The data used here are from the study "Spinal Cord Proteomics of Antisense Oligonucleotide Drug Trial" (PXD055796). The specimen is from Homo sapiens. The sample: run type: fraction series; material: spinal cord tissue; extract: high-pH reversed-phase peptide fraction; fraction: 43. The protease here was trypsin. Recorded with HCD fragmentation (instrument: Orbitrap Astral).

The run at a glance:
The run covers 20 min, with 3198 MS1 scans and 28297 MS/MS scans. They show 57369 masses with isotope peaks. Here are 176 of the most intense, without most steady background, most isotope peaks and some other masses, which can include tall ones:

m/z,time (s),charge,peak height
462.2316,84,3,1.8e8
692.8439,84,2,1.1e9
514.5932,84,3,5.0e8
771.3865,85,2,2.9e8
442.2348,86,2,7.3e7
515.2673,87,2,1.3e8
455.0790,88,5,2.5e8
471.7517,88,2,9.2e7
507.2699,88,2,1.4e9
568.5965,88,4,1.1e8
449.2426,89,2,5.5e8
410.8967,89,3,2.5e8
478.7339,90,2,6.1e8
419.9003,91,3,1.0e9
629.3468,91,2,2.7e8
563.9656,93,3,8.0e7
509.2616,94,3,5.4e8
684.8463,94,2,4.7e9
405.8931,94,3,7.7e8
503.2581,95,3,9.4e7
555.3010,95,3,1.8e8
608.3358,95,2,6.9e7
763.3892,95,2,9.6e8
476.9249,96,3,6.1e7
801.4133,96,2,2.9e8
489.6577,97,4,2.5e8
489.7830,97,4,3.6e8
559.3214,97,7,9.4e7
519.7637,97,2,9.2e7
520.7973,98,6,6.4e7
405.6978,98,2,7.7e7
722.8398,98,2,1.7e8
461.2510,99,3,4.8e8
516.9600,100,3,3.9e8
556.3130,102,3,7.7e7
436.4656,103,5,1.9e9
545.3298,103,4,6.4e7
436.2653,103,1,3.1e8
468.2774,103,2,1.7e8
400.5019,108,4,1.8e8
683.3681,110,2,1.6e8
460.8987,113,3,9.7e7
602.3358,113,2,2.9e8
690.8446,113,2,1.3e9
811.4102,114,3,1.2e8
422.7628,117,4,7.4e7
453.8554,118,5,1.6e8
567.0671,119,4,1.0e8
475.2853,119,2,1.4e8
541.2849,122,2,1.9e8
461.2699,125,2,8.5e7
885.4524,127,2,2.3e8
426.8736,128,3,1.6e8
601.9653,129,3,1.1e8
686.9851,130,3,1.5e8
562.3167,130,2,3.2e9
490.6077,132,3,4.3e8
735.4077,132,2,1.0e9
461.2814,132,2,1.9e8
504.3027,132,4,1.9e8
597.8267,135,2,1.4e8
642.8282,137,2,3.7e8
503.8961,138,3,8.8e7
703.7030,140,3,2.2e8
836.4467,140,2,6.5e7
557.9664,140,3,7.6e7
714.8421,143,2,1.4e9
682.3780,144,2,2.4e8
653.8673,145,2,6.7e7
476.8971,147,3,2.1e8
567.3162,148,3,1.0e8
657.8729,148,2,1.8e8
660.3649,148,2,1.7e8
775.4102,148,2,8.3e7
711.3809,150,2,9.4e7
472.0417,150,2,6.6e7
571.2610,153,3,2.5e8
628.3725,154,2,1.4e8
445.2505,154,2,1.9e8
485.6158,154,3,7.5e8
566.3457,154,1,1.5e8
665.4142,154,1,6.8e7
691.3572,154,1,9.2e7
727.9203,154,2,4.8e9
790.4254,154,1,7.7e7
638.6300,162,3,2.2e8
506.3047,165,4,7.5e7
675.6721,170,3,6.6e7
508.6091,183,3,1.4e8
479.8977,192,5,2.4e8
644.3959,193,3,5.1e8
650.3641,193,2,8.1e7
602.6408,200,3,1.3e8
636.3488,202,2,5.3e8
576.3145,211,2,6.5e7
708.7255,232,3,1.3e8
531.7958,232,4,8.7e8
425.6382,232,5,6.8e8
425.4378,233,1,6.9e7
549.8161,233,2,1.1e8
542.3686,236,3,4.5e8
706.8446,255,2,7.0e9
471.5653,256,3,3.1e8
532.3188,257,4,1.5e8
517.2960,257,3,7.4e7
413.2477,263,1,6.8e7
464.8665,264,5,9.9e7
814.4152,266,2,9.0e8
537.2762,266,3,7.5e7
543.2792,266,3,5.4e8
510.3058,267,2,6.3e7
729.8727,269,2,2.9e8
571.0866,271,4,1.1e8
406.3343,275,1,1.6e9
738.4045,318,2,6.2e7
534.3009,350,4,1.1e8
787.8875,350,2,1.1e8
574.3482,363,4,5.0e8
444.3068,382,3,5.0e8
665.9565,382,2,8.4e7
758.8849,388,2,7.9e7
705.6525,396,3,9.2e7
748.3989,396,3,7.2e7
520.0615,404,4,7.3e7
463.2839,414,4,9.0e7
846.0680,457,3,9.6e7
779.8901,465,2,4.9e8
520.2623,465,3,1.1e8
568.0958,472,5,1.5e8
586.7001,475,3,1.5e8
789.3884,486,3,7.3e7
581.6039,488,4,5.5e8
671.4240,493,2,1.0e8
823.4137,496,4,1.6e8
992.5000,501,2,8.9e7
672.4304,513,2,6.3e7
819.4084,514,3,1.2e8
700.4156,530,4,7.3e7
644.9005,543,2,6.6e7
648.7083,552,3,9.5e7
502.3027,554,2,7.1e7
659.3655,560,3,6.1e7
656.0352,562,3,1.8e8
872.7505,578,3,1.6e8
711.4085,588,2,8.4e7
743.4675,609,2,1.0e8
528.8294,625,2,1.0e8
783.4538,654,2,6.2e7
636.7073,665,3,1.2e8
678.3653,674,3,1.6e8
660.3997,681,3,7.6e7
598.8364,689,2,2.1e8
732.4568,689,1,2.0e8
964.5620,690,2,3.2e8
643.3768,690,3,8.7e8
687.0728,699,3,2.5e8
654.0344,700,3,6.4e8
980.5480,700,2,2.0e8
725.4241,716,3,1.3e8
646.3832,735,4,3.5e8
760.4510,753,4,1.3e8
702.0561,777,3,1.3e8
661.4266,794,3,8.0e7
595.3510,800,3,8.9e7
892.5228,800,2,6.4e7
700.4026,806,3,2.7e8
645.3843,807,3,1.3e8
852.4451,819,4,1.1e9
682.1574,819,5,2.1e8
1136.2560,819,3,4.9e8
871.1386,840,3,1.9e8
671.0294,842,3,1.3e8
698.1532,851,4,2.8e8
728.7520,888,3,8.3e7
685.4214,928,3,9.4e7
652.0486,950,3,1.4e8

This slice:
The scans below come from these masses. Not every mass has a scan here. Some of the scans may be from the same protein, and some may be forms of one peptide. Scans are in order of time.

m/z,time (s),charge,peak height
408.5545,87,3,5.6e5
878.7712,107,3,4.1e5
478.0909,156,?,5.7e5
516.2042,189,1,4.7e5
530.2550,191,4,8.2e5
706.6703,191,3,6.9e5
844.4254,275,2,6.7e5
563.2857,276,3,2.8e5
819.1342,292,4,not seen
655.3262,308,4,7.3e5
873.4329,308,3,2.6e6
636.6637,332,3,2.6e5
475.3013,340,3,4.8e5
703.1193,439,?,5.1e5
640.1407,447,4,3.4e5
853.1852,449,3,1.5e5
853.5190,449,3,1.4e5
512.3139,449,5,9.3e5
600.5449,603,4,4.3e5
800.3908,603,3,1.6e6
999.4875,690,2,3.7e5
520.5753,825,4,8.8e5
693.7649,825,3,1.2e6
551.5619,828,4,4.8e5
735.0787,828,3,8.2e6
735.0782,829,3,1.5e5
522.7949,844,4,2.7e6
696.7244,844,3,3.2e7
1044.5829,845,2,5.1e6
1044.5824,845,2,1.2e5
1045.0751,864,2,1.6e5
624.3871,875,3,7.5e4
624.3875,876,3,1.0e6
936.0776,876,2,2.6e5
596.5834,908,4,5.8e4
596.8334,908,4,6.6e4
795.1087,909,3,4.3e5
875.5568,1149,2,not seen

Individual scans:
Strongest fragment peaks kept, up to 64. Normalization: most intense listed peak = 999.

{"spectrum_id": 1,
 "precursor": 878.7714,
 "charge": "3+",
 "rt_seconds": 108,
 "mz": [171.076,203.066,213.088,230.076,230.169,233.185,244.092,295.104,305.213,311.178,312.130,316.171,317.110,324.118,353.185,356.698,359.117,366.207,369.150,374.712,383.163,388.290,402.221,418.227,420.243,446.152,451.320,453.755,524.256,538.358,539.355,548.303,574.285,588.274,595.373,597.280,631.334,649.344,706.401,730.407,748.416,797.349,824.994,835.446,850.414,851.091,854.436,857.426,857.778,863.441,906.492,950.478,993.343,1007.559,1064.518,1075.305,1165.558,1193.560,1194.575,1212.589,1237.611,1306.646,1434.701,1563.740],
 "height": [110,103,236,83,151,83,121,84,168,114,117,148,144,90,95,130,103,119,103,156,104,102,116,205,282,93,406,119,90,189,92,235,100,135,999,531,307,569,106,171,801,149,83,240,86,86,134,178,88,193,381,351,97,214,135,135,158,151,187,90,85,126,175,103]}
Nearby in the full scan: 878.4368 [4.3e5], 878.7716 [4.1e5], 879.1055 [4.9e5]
Sequences that fit:
1. [TMTpro]-DQTVSDNELQEM[Oxidation]SNQGSK[TMTpro] (confidence 0.90)
Explained peaks: 451.320 (y1); 538.358 (y2); 595.373 (y3); 420.243 (b1); 548.303 (b2); 649.344 (b3); 748.416 (b4); 835.446 (b5); 950.478 (b6); 1064.518 (b7); 1193.560 (b8); 1306.646 (b9); 1434.701 (b10); 1563.740 (b11); 706.401 (y4-NH3); 906.492 (y6-H2O); 453.755 (y6-H2O++); 631.334 (b3-H2O); 730.407 (b4-H2O); 1165.558 (a8); 203.066 (int(SD)); 230.076 (int(DN)); 244.092 (int(NE)); 317.110 (int(SDN)); 359.117 (int(DNE)); 446.152 (int(SDNE)); 305.213 (cleaved tag)

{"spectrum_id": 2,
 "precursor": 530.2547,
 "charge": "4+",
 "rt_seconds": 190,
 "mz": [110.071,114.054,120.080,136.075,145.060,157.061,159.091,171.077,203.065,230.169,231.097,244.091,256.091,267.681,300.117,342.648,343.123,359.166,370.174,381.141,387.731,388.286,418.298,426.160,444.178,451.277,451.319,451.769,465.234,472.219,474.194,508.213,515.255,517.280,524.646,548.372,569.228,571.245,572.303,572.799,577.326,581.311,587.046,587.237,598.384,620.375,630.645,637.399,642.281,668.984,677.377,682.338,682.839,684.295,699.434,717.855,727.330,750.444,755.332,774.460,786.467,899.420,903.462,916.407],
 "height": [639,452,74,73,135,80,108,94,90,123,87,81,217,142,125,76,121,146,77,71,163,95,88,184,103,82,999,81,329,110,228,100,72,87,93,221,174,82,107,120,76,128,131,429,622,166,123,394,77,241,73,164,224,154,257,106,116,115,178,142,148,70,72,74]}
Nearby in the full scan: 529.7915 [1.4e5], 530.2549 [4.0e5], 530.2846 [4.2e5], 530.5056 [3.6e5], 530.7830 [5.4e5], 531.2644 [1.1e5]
Sequences that fit:
1. [Acetyl]-ADSRDPASDQMQHWK[TMTpro] (confidence 0.99)
Explained peaks: 451.319 (y1); 637.399 (y2); 774.460 (y3); 387.731 (y3++); 451.769 (y4++); 517.280 (y5++); 581.311 (y6++); 682.338 (y8++); 717.855 (y9++); 630.645 (y13+++); 668.984 (y14+++); 114.054 (b1); 472.219 (b4); 587.237 (b5); 684.295 (b6); 342.648 (b6++); 755.332 (b7); 620.375 (y2-NH3); 572.799 (y6-NH3++); 569.228 (b5-H2O); 203.065 (int(DS)); 244.091 (int(DQ)); 359.166 (int(DSR)); 474.194 (int(DSRD)); 110.071 (immonium H); 159.091 (immonium W); 682.839 (y8++ isotope)

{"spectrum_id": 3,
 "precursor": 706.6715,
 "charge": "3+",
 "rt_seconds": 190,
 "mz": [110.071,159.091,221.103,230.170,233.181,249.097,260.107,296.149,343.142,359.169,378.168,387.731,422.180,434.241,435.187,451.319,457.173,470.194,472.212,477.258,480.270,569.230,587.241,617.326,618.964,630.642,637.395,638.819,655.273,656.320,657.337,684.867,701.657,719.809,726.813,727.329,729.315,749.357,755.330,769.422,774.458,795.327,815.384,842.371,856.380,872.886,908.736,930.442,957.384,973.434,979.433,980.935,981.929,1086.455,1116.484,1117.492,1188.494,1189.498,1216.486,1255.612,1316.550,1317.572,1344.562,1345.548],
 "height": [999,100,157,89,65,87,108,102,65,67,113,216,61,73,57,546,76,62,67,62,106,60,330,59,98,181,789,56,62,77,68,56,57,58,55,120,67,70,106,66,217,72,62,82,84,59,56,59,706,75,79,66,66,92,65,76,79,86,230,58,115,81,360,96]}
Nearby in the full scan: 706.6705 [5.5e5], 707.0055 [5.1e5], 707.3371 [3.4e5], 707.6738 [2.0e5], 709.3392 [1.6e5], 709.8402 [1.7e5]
The same neutral mass as scan 2, at another charge and at about the same time. The peaks in common include scan 2's b4, b5, b7, y1, y2, y3, y3++ and y13+++.
Sequences that fit:
1. [Acetyl]-ADSRDPASDQMQHWK[TMTpro] (confidence 0.99)
Explained peaks: 451.319 (y1); 637.395 (y2); 774.458 (y3); 387.731 (y3++); 638.819 (y7++); 630.642 (y13+++); 472.212 (b4); 587.241 (b5); 755.330 (b7); 378.168 (b7++); 842.371 (b8); 957.384 (b9); 1216.486 (b11); 1344.562 (b12); 815.384 (y11-NH3++); 569.230 (b5-H2O); 470.194 (b9-H2O++); 1188.494 (a11); 1316.550 (a12); 260.107 (int(QM)); 359.169 (int(DSR)); 110.071 (immonium H); 159.091 (immonium W); 1189.498 (a11 isotope)

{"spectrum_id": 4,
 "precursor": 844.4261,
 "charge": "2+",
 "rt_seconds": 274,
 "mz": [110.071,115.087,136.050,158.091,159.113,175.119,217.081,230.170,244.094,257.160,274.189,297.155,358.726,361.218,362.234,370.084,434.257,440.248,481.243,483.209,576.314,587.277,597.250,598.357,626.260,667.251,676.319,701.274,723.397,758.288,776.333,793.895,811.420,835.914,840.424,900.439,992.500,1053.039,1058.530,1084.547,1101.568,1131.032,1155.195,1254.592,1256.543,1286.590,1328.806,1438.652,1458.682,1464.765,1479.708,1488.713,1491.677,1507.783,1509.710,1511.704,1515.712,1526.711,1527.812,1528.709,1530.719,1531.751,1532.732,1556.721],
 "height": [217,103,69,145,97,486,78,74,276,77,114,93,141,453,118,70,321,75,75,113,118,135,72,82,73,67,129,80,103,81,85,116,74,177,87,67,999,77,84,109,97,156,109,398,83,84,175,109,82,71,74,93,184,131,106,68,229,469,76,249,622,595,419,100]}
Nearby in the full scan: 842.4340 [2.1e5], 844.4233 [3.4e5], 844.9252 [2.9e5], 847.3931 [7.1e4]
Sequences that fit:
1. [TMTpro]-EFDSSTLNESVR (confidence 0.99)
Explained peaks: 175.119 (y1); 274.189 (y2); 361.218 (y3); 992.500 (y9); 1254.592 (y11); 434.257 (b1); 1084.547 (b7); 158.091 (y1-NH3); 257.160 (y2-NH3); 587.277 (y5-NH3); 835.914 (prec-NH3++)

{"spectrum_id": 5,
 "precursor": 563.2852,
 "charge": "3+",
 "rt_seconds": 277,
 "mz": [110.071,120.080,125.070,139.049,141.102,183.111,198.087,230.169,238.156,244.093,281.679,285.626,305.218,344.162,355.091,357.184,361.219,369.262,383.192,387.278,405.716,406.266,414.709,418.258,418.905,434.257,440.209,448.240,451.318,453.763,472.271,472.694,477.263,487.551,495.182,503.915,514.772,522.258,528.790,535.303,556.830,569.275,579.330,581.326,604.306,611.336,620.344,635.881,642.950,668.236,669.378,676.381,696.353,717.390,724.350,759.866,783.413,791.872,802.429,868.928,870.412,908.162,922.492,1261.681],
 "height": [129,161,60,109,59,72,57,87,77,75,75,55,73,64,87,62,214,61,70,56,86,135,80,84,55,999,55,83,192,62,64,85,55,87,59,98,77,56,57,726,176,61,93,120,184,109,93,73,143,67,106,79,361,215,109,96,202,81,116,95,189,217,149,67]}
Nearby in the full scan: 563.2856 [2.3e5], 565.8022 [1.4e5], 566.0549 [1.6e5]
Sequences that fit:
1. [TMTpro]-EFDSSTLNESVR (confidence 0.99)
Explained peaks: 361.219 (y3); 604.306 (y5); 717.390 (y6); 434.257 (b1); 581.326 (b2); 696.353 (b3); 870.412 (b5); 406.266 (a1); 120.080 (immonium F)

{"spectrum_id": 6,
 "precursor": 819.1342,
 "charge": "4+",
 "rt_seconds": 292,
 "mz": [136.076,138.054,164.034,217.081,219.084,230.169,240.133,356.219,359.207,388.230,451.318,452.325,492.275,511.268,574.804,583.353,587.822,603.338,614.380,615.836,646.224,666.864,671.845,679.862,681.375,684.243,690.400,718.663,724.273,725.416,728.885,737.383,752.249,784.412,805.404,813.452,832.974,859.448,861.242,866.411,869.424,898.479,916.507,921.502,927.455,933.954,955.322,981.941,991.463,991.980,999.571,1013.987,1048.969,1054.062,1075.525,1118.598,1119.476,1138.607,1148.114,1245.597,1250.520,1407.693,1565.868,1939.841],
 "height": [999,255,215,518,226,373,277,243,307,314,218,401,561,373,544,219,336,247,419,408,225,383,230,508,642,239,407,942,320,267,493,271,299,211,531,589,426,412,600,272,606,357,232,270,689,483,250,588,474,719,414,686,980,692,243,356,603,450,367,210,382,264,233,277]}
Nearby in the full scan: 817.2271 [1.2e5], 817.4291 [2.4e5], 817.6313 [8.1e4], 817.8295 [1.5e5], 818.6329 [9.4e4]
Sequences that fit:
1. [TMTpro]-GLMAGGRPEGQYSEDEDTDTDEYK[TMTpro] selected as M+2 (confidence 0.90)
Explained peaks: 451.318 (y1); 614.380 (y2); 615.836 (b10++); 679.862 (b11++); 869.424 (b14++); 991.463 (b16++); 1048.969 (b17++); 725.416 (y3-H2O); 136.076 (immonium Y)

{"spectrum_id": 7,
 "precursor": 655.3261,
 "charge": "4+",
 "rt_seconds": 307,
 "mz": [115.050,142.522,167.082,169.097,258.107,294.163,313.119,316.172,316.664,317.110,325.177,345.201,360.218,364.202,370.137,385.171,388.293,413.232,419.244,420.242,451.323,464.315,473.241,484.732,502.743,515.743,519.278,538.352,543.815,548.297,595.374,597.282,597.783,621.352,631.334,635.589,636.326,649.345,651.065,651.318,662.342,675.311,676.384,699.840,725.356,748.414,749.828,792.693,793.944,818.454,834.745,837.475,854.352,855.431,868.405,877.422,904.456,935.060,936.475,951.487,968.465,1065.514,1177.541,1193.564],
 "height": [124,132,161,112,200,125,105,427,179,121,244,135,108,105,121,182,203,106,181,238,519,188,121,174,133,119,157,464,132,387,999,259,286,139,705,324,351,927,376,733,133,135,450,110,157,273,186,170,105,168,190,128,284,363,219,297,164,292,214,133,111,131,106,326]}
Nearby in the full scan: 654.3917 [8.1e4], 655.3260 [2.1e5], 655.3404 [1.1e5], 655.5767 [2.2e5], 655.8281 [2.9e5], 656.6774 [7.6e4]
Relative to scan 1, the neutral mass is about 16.02 Da lighter. The peaks in common include that scan's b1, b2, b3, b4, b8, y1, y2 and y3.
Sequences that fit:
1. [TMTpro]-DQTVSDNELQEMSNQGSK[TMTpro] (confidence 0.99)
Explained peaks: 451.323 (y1); 538.352 (y2); 595.374 (y3); 837.475 (y5); 419.244 (y5++); 420.242 (b1); 548.297 (b2); 649.345 (b3); 748.414 (b4); 1193.564 (b8); 519.278 (y7-H2O++); 631.334 (b3-H2O); 621.352 (a3); 651.065 (prec-NH3++++); 317.110 (int(SDN)); 651.318 (prec-NH3++++ isotope)

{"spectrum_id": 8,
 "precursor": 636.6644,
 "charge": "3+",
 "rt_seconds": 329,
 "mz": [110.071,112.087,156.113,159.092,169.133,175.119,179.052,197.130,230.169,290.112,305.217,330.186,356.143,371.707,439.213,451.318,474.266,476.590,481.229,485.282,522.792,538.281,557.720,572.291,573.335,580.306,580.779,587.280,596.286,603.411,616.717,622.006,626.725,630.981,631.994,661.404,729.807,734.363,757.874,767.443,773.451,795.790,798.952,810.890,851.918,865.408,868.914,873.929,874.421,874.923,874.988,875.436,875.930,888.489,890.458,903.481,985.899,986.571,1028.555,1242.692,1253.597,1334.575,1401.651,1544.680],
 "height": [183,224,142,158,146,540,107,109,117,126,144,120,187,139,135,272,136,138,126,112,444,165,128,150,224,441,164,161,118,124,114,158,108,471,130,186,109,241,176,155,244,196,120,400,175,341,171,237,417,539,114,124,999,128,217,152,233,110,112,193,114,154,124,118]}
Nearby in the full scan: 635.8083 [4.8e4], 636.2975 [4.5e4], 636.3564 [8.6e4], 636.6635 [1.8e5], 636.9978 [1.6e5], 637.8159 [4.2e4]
Sequences that fit:
1. [TMTpro]-WEEDRDTVVEGLR (confidence 0.99)
Explained peaks: 175.119 (y1); 474.266 (y4); 573.335 (y5); 773.451 (y7); 522.792 (y9++); 580.306 (y10++); 810.890 (b11++); 630.981 (prec-NH3+++); 112.087 (immonium R-NH3); 159.092 (immonium W); 305.217 (cleaved tag)

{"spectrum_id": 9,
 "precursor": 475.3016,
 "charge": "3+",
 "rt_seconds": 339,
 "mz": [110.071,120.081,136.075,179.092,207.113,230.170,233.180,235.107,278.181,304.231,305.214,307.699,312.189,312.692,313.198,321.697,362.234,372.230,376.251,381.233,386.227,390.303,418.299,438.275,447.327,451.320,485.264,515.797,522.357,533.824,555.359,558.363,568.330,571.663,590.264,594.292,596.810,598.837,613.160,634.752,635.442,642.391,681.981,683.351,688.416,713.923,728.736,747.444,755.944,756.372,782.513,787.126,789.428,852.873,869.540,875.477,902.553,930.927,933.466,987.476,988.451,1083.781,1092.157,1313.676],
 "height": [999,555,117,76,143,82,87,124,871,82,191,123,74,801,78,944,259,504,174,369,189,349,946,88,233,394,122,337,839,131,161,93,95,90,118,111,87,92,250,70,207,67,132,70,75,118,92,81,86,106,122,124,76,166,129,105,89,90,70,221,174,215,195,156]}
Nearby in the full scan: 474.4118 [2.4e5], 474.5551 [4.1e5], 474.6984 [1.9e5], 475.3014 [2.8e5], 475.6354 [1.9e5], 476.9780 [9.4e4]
Sequences that fit:
1. [TMTpro]-LHSFLAK[TMTpro] (confidence 0.99)
Explained peaks: 451.320 (y1); 522.357 (y2); 635.442 (y3); 782.513 (y4); 869.540 (y5); 418.299 (b1); 555.359 (b2); 278.181 (b2++); 642.391 (b3); 321.697 (b3++); 902.553 (b5); 312.692 (b3-H2O++); 386.227 (b4-H2O++); 390.303 (a1); 207.113 (int(SF-CO)); 235.107 (int(SF)); 110.071 (immonium H); 120.081 (immonium F); 305.214 (cleaved tag)

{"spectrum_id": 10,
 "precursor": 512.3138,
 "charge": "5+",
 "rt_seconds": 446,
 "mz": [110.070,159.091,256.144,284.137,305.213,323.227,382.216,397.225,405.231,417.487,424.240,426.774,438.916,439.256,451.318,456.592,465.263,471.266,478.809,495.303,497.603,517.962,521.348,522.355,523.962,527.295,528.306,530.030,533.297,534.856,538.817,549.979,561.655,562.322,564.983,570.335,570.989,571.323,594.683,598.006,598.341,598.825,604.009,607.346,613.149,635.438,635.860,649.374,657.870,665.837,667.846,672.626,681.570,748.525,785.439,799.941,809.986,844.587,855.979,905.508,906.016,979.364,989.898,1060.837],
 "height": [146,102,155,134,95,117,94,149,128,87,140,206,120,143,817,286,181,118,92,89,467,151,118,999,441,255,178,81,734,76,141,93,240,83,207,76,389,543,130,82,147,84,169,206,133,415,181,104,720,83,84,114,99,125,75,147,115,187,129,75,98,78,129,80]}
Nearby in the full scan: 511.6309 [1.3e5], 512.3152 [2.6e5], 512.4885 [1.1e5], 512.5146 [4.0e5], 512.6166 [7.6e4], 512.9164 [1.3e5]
Sequences that fit:
1. [TMTpro]-K[TMTpro]DHSHTPWIVIIAK[TMTpro] (confidence 0.99)
Explained peaks: 451.318 (y1); 522.355 (y2); 635.438 (y3); 748.525 (y4); 426.774 (b2++); 495.303 (b3++); 538.817 (b4++); 607.346 (b5++); 405.231 (b5+++); 657.870 (b6++); 438.916 (b6+++); 471.266 (b7+++); 533.297 (b8+++); 855.979 (b9++); 570.989 (b9+++); 905.508 (b10++); 604.009 (b10+++); 598.341 (b5-H2O++); 598.825 (b5-NH3++); 256.144 (int(PW-CO)); 284.137 (int(PW)); 110.070 (immonium H); 159.091 (immonium W); 305.213 (cleaved tag); 571.323 (b9+++ isotope); 906.016 (b10++ isotope)

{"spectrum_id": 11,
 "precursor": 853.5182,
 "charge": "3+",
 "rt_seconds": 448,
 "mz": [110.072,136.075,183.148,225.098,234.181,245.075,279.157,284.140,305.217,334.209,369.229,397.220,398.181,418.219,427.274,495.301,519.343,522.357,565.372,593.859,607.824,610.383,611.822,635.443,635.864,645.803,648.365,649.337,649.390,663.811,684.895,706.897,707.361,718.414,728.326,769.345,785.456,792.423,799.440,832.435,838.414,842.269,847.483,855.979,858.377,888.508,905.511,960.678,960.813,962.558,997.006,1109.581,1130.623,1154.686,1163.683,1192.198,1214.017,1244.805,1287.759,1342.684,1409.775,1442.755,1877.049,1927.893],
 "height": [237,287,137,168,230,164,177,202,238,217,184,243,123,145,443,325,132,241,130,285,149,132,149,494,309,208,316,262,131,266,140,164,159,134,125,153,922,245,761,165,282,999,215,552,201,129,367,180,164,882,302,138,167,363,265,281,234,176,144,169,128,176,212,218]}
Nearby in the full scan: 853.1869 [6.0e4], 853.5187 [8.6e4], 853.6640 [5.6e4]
Sequences that fit:
1. [TMTpro]-K[TMTpro]DHSHTPWIVIIAK[TMTpro] selected as M+1 (confidence 0.45)
2. other (confidence 0.55)
Explained peaks: 522.357 (y2); 635.443 (y3); 960.678 (y6); 495.301 (b3++); 799.440 (b8++); 855.979 (b9++); 905.511 (b10++); 565.372 (y7-NH3++); 847.483 (b9-NH3++); 397.220 (int(PWI)); 110.072 (immonium H)

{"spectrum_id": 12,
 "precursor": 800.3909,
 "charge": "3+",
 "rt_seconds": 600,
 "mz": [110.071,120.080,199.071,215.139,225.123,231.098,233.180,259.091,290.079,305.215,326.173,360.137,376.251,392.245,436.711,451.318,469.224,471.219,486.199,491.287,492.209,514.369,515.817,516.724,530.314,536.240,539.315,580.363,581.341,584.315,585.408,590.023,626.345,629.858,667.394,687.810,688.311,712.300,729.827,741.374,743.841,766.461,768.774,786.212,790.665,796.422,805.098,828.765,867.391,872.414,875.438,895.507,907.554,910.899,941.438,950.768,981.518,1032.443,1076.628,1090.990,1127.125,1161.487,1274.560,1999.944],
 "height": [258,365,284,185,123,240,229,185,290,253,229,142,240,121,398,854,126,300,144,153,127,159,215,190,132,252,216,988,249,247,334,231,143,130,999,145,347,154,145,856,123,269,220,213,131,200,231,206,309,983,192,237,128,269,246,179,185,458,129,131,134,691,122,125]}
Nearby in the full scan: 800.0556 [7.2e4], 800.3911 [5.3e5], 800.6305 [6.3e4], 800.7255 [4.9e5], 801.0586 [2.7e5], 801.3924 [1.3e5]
Sequences that fit:
1. [TMTpro]-AYSDMC[Carbamidomethyl]ELTEEVSEK[TMTpro] (confidence 0.99)
Explained peaks: 451.318 (y1); 580.363 (y2); 667.394 (y3); 766.461 (y4); 895.507 (y5); 376.251 (b1); 539.315 (b2); 626.345 (b3); 741.374 (b4); 872.414 (b5); 1032.443 (b6); 1161.487 (b7); 1274.560 (b8); 215.139 (int(LT)); 231.098 (int(TE)); 259.091 (int(EE)); 290.079 (int(C[Carbamidomethyl]E)); 360.137 (int(TEE)); 305.215 (cleaved tag)

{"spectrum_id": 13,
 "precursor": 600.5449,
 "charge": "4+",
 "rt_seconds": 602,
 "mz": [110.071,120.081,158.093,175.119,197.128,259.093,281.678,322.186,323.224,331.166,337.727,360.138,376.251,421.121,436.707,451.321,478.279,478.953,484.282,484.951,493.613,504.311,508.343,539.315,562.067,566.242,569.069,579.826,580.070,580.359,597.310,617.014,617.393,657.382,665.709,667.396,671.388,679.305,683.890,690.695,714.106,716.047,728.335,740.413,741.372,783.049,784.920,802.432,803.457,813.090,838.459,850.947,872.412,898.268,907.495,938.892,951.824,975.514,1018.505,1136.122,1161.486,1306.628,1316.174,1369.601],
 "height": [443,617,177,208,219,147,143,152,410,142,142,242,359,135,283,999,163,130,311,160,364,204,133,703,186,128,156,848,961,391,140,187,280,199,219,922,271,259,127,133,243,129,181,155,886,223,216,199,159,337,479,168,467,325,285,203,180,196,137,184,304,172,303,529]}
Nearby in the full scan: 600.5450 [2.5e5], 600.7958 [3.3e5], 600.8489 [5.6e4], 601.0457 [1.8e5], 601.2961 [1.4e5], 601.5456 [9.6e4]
Same neutral mass as scan 12, at another charge and at about the same time. Recurring here: that scan's b1, b2, b4, b5, b7, y1, y2 and y3.
Sequences that fit:
1. [TMTpro]-AYSDMC[Carbamidomethyl]ELTEEVSEK[TMTpro] (confidence 0.99)
Explained peaks: 451.321 (y1); 580.359 (y2); 667.396 (y3); 376.251 (b1); 539.315 (b2); 741.372 (b4); 872.412 (b5); 1161.486 (b7); 281.678 (y2-H2O++); 360.138 (int(TEE)); 421.121 (int(MC[Carbamidomethyl]E))

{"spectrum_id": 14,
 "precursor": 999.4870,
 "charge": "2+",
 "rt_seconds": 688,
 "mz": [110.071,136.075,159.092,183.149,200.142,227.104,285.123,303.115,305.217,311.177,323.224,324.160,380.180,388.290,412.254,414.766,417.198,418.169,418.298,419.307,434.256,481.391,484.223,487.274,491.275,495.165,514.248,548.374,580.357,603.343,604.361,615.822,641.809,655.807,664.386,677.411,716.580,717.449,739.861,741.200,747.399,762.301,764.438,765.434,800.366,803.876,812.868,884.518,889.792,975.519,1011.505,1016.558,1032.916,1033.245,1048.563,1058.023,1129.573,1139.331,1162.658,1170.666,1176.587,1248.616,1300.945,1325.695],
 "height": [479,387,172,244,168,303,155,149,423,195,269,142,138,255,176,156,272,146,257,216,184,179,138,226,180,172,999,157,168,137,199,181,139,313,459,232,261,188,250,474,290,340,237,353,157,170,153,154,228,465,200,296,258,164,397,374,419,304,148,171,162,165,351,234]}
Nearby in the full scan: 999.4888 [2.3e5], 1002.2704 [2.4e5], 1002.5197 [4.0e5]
Sequences that fit:
1. [TMTpro]-EGILSDEIYC[Carbamidomethyl]PPETA (confidence 0.99)
Explained peaks: 417.198 (y4); 514.248 (y5); 434.256 (b1); 491.275 (b2); 604.361 (b3); 717.449 (b4); 1048.563 (b7); 136.075 (immonium Y)

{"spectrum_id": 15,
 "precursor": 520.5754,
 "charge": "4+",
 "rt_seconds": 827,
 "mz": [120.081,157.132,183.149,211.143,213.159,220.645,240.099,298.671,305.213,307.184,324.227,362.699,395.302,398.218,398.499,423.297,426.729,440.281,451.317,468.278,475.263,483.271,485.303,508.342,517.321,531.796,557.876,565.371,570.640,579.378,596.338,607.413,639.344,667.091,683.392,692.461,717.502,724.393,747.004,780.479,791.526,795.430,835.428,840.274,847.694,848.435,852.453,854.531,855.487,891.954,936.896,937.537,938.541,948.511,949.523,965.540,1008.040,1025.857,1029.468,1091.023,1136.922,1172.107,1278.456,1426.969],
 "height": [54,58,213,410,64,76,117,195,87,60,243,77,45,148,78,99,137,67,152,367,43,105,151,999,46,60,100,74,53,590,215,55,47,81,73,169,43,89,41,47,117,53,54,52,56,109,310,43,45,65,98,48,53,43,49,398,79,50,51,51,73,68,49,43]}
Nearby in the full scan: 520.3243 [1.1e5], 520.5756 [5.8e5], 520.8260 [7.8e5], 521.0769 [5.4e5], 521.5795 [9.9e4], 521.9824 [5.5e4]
Sequences that fit:
1. [TMTpro]-YQQAGLPLIVLAGK[TMTpro] (confidence 0.99)
Explained peaks: 451.317 (y1); 508.342 (y2); 579.378 (y3); 692.461 (y4); 791.526 (y5); 557.876 (y8++); 468.278 (b1); 596.338 (b2); 724.393 (b3); 795.430 (b4); 852.453 (b5); 965.540 (b6); 835.428 (b5-NH3); 948.511 (b6-NH3); 440.281 (a1); 937.537 (a6); 183.149 (int(LP-CO)); 211.143 (int(LP)); 213.159 (int(IV)); 324.227 (int(LPL)); 423.297 (int(PLIV)); 607.413 (int(PLIVLA)); 305.213 (cleaved tag); 938.541 (a6 isotope); 949.523 (b6-NH3 isotope)

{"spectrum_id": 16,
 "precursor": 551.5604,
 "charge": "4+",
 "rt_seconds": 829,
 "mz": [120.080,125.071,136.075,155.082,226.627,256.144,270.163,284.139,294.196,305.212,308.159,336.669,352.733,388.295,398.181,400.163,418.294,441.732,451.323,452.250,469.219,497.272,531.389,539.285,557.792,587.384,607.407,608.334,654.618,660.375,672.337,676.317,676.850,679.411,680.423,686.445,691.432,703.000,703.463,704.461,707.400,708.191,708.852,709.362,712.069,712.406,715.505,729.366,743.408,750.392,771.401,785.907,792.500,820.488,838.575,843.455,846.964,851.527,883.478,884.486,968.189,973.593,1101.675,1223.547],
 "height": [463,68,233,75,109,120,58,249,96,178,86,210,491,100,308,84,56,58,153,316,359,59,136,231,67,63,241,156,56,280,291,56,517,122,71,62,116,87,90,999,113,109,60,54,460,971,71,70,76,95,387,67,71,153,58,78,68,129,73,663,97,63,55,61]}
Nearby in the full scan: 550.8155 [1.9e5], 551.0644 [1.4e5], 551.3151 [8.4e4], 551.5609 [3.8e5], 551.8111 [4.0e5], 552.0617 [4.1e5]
Sequences that fit:
1. [TMTpro]-M[Oxidation]YGVLPWNAFPGK[TMTpro]V (confidence 0.99)
Explained peaks: 607.407 (y3); 704.461 (y4); 352.733 (y4++); 851.527 (y5); 660.375 (y9++); 452.250 (b1); 672.337 (b3); 771.401 (b4); 884.486 (b5); 608.334 (b3-CH4SO); 707.400 (b4-CH4SO); 820.488 (b5-CH4SO); 743.408 (a4); 398.181 (int(PWN)); 469.219 (int(PWNA)); 587.384 (int(PGK[TMTpro])); 120.080 (immonium F); 136.075 (immonium Y); 305.212 (cleaved tag)

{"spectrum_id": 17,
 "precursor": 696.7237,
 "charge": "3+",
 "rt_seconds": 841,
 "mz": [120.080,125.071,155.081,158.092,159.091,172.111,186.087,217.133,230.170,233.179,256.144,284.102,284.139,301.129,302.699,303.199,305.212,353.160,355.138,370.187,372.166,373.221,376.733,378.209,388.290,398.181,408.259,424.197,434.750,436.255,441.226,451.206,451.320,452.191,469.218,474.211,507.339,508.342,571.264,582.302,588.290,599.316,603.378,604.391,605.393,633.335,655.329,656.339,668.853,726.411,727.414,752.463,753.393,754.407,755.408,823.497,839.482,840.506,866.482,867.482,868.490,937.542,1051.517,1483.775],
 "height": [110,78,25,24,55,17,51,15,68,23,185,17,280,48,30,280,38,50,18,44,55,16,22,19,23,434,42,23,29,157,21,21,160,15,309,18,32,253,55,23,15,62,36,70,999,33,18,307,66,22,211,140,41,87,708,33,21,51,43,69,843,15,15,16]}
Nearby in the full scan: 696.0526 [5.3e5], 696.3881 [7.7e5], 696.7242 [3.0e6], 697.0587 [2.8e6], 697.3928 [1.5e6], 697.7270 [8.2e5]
Sequences that fit:
1. [TMTpro]-MYGVLPWNAFPGK[TMTpro] (confidence 0.99)
Explained peaks: 451.320 (y1); 508.342 (y2); 605.393 (y3); 303.199 (y3++); 752.463 (y4); 376.733 (y4++); 823.497 (y5); 937.542 (y6); 436.255 (b1); 599.316 (b2); 656.339 (b3); 755.408 (b4); 868.490 (b5); 1483.775 (b10); 408.259 (a1); 727.414 (a4); 155.081 (int(PG)); 158.092 (int(NA-CO)); 186.087 (int(NA)); 256.144 (int(PW-CO)); 284.139 (int(PW)); 301.129 (int(WN)); 372.166 (int(WNA)); 398.181 (int(PWN)); 469.218 (int(PWNA)); 120.080 (immonium F); 159.091 (immonium W); 305.212 (cleaved tag)

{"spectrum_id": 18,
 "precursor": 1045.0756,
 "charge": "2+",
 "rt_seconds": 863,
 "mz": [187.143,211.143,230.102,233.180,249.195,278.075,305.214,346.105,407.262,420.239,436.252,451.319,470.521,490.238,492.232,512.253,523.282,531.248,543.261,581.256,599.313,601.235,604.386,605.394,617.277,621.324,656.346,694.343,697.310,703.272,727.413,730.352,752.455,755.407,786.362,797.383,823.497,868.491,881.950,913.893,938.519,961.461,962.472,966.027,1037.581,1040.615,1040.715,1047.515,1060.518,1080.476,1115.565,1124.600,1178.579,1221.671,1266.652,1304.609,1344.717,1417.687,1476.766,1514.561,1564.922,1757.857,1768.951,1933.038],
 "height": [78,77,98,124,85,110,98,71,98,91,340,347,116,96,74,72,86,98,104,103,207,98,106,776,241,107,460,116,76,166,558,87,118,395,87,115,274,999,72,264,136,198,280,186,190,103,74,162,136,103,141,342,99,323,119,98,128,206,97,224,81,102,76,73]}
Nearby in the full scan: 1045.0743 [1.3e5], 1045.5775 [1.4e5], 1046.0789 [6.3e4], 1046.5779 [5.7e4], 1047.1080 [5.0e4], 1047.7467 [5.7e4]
Relative to scan 17, this peptide measures about 0.99 Da heavier. The peaks in common include scan 17's b2, b3, b4, b5, y1, y3, y4 and y5. Moved by the same mass: scan 17's y6 to 938.519.
Sequences that fit:
1. [TMTpro]-MYGVLPWN[Deamidated]AFPGK[TMTpro] (confidence 0.99)
Explained peaks: 451.319 (y1); 605.394 (y3); 752.455 (y4); 823.497 (y5); 938.519 (y6); 1124.600 (y7); 1221.671 (y8); 436.252 (b1); 599.313 (b2); 656.346 (b3); 755.407 (b4); 868.491 (b5); 1266.652 (b8); 727.413 (a4); 211.143 (int(LP)); 512.253 (int(LPWN[Deamidated])); 305.214 (cleaved tag)

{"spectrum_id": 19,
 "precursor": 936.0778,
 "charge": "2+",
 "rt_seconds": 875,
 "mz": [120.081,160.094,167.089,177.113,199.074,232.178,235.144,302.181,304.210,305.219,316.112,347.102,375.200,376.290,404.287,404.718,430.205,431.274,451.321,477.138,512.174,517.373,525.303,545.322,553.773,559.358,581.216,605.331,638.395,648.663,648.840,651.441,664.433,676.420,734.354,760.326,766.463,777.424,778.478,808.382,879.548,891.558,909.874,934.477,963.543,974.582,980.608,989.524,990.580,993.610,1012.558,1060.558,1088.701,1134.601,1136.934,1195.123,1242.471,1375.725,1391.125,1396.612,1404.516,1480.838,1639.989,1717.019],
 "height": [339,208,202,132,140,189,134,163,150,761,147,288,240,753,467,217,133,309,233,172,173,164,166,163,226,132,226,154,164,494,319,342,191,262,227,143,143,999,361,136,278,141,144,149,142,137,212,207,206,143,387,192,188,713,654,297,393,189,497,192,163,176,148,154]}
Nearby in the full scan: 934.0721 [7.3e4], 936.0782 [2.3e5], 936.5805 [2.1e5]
Sequences that fit:
1. [TMTpro]-VLFNITLDSIK[TMTpro] (confidence 0.99)
Explained peaks: 451.321 (y1); 651.441 (y3); 766.463 (y4); 879.548 (y5); 980.608 (y6); 404.287 (b1); 517.373 (b2); 664.433 (b3); 778.478 (b4); 891.558 (b5); 431.274 (y5-H2O++); 974.582 (b6-H2O); 376.290 (a1); 120.081 (immonium F)

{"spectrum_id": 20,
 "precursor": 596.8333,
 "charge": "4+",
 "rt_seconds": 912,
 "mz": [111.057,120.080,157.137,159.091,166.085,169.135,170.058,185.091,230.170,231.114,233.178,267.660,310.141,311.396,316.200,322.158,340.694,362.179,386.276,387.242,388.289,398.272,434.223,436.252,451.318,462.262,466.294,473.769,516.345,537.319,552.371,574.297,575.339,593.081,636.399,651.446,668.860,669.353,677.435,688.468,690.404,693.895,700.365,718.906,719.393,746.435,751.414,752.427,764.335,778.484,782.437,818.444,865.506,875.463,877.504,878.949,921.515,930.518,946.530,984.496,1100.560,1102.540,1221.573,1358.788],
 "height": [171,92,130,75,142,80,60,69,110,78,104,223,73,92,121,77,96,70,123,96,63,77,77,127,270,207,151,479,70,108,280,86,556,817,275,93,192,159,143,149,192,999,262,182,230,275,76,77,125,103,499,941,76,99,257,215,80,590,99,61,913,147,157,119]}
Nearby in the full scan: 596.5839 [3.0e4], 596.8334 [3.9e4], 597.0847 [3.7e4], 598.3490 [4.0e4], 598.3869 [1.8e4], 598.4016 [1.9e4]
Sequences that fit:
1. [TMTpro]-MFPALGFGAQLPPDWK[TMTpro] selected as M+1 (confidence 0.75)
2. other (confidence 0.25)
Explained peaks: 451.318 (y1); 752.427 (y3); 946.530 (y5); 473.769 (y5++); 436.252 (b1); 751.414 (b4); 921.515 (b6); 120.080 (immonium F); 159.091 (immonium W)

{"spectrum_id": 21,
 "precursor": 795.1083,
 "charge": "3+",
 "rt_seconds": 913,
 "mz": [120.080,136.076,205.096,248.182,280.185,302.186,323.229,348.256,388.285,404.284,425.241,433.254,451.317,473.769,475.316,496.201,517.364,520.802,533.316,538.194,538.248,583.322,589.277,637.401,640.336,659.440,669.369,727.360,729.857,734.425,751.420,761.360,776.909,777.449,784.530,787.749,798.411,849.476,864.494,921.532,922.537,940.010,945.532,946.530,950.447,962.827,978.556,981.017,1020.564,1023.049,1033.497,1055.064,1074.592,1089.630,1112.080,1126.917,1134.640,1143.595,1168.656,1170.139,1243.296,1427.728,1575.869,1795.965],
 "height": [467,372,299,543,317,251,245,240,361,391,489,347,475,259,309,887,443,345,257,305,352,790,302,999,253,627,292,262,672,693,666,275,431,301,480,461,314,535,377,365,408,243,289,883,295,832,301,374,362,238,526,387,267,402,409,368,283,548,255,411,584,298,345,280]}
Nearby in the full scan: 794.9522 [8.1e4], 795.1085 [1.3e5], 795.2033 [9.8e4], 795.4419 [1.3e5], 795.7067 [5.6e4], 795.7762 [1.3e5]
Sequences that fit:
1. [TMTpro]-MFPALGFGAQLPPDWK[TMTpro] (confidence 0.99)
Explained peaks: 451.317 (y1); 637.401 (y2); 849.476 (y4); 425.241 (y4++); 946.530 (y5); 473.769 (y5++); 583.322 (b2); 751.420 (b4); 864.494 (b5); 921.532 (b6); 734.425 (y3-H2O); 120.080 (immonium F); 922.537 (b6 isotope)

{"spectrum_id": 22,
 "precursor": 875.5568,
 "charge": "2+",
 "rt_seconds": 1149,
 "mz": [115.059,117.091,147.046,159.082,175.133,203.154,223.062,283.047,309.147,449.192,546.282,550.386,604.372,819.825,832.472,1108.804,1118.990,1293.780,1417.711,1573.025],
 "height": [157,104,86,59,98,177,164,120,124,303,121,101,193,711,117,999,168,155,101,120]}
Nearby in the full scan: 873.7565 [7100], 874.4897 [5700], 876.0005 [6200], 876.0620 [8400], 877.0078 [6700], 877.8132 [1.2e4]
Sequences that fit: unidentified

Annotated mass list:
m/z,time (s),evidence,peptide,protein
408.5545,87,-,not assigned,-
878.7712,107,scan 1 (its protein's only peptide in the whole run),[TMTpro]-DQTVSDNELQEM[Oxidation]SNQGSK[TMTpro],CLU (rests on one peptide)
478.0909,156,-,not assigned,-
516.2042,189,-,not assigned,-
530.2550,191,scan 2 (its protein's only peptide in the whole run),[Acetyl]-ADSRDPASDQMQHWK[TMTpro],CAT (rests on one peptide)
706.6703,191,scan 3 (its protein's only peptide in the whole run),[Acetyl]-ADSRDPASDQMQHWK[TMTpro],CAT (rests on one peptide)
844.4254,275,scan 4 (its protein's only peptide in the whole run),[TMTpro]-EFDSSTLNESVR,YIPF6 (rests on one peptide)
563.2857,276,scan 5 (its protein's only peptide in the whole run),[TMTpro]-EFDSSTLNESVR,YIPF6 (rests on one peptide)
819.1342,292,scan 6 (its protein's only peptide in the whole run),[TMTpro]-GLMAGGRPEGQYSEDEDTDTDEYK[TMTpro] selected as M+2,RIC8A (rests on one peptide)
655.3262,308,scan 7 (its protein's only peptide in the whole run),[TMTpro]-DQTVSDNELQEMSNQGSK[TMTpro],CLU (rests on one peptide)
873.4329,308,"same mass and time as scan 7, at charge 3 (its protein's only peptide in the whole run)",[TMTpro]-DQTVSDNELQEMSNQGSK[TMTpro],CLU (rests on one peptide)
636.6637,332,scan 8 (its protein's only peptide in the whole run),[TMTpro]-WEEDRDTVVEGLR,AGPAT3 (rests on one peptide)
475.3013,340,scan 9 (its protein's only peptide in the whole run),[TMTpro]-LHSFLAK[TMTpro],ACOT9 (rests on one peptide)
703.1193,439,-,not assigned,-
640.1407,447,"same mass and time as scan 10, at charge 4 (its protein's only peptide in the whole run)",[TMTpro]-K[TMTpro]DHSHTPWIVIIAK[TMTpro],NAE1 (rests on one peptide)
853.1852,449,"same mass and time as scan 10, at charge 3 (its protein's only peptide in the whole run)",[TMTpro]-K[TMTpro]DHSHTPWIVIIAK[TMTpro],NAE1 (rests on one peptide)
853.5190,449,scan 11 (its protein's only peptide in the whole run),[TMTpro]-K[TMTpro]DHSHTPWIVIIAK[TMTpro] selected as M+1 (only a guess),"NAE1, if the peptide is right (rests on one peptide)"
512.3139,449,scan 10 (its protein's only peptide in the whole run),[TMTpro]-K[TMTpro]DHSHTPWIVIIAK[TMTpro],NAE1 (rests on one peptide)
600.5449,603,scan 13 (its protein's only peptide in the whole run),[TMTpro]-AYSDMC[Carbamidomethyl]ELTEEVSEK[TMTpro],RMDN3 (rests on one peptide)
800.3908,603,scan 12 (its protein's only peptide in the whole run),[TMTpro]-AYSDMC[Carbamidomethyl]ELTEEVSEK[TMTpro],RMDN3 (rests on one peptide)
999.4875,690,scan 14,[TMTpro]-EGILSDEIYC[Carbamidomethyl]PPETA,EZR
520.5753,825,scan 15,[TMTpro]-YQQAGLPLIVLAGK[TMTpro],ACO1
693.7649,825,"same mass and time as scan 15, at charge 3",[TMTpro]-YQQAGLPLIVLAGK[TMTpro],ACO1
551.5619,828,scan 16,[TMTpro]-M[Oxidation]YGVLPWNAFPGK[TMTpro]V,PLP1
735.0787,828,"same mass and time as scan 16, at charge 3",[TMTpro]-M[Oxidation]YGVLPWNAFPGK[TMTpro]V,PLP1
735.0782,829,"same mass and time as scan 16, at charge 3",[TMTpro]-M[Oxidation]YGVLPWNAFPGK[TMTpro]V,PLP1
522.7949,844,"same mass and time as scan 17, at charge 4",[TMTpro]-MYGVLPWNAFPGK[TMTpro],PLP1
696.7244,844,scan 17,[TMTpro]-MYGVLPWNAFPGK[TMTpro],PLP1
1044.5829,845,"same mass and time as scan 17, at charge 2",[TMTpro]-MYGVLPWNAFPGK[TMTpro],PLP1
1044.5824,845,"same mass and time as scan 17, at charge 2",[TMTpro]-MYGVLPWNAFPGK[TMTpro],PLP1
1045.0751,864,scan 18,[TMTpro]-MYGVLPWN[Deamidated]AFPGK[TMTpro],PLP1
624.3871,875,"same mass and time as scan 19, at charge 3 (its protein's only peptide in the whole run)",[TMTpro]-VLFNITLDSIK[TMTpro],RIC8A (rests on one peptide)
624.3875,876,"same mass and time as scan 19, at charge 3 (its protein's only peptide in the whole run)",[TMTpro]-VLFNITLDSIK[TMTpro],RIC8A (rests on one peptide)
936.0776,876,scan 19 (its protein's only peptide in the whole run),[TMTpro]-VLFNITLDSIK[TMTpro],RIC8A (rests on one peptide)
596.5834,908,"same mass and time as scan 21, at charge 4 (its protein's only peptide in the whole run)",[TMTpro]-MFPALGFGAQLPPDWK[TMTpro],CPNE2 (rests on one peptide)
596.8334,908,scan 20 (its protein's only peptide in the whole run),[TMTpro]-MFPALGFGAQLPPDWK[TMTpro] selected as M+1 (uncertain),"CPNE2, if the peptide is right (rests on one peptide)"
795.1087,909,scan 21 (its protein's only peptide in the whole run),[TMTpro]-MFPALGFGAQLPPDWK[TMTpro],CPNE2 (rests on one peptide)
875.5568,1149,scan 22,not assigned,-

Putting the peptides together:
- Scans 6 and 19: 2 peptides of Chaperone Ric-8A (RIC8A, Q9NPQ8). These scans cover residues 227-237 and 424-447 of its 531 residues.
- Scans 16, 17 and 18: 2 peptides of Myelin proteolipid protein (PLP1, P60201). These scans cover residues 206-219 of its 277 residues.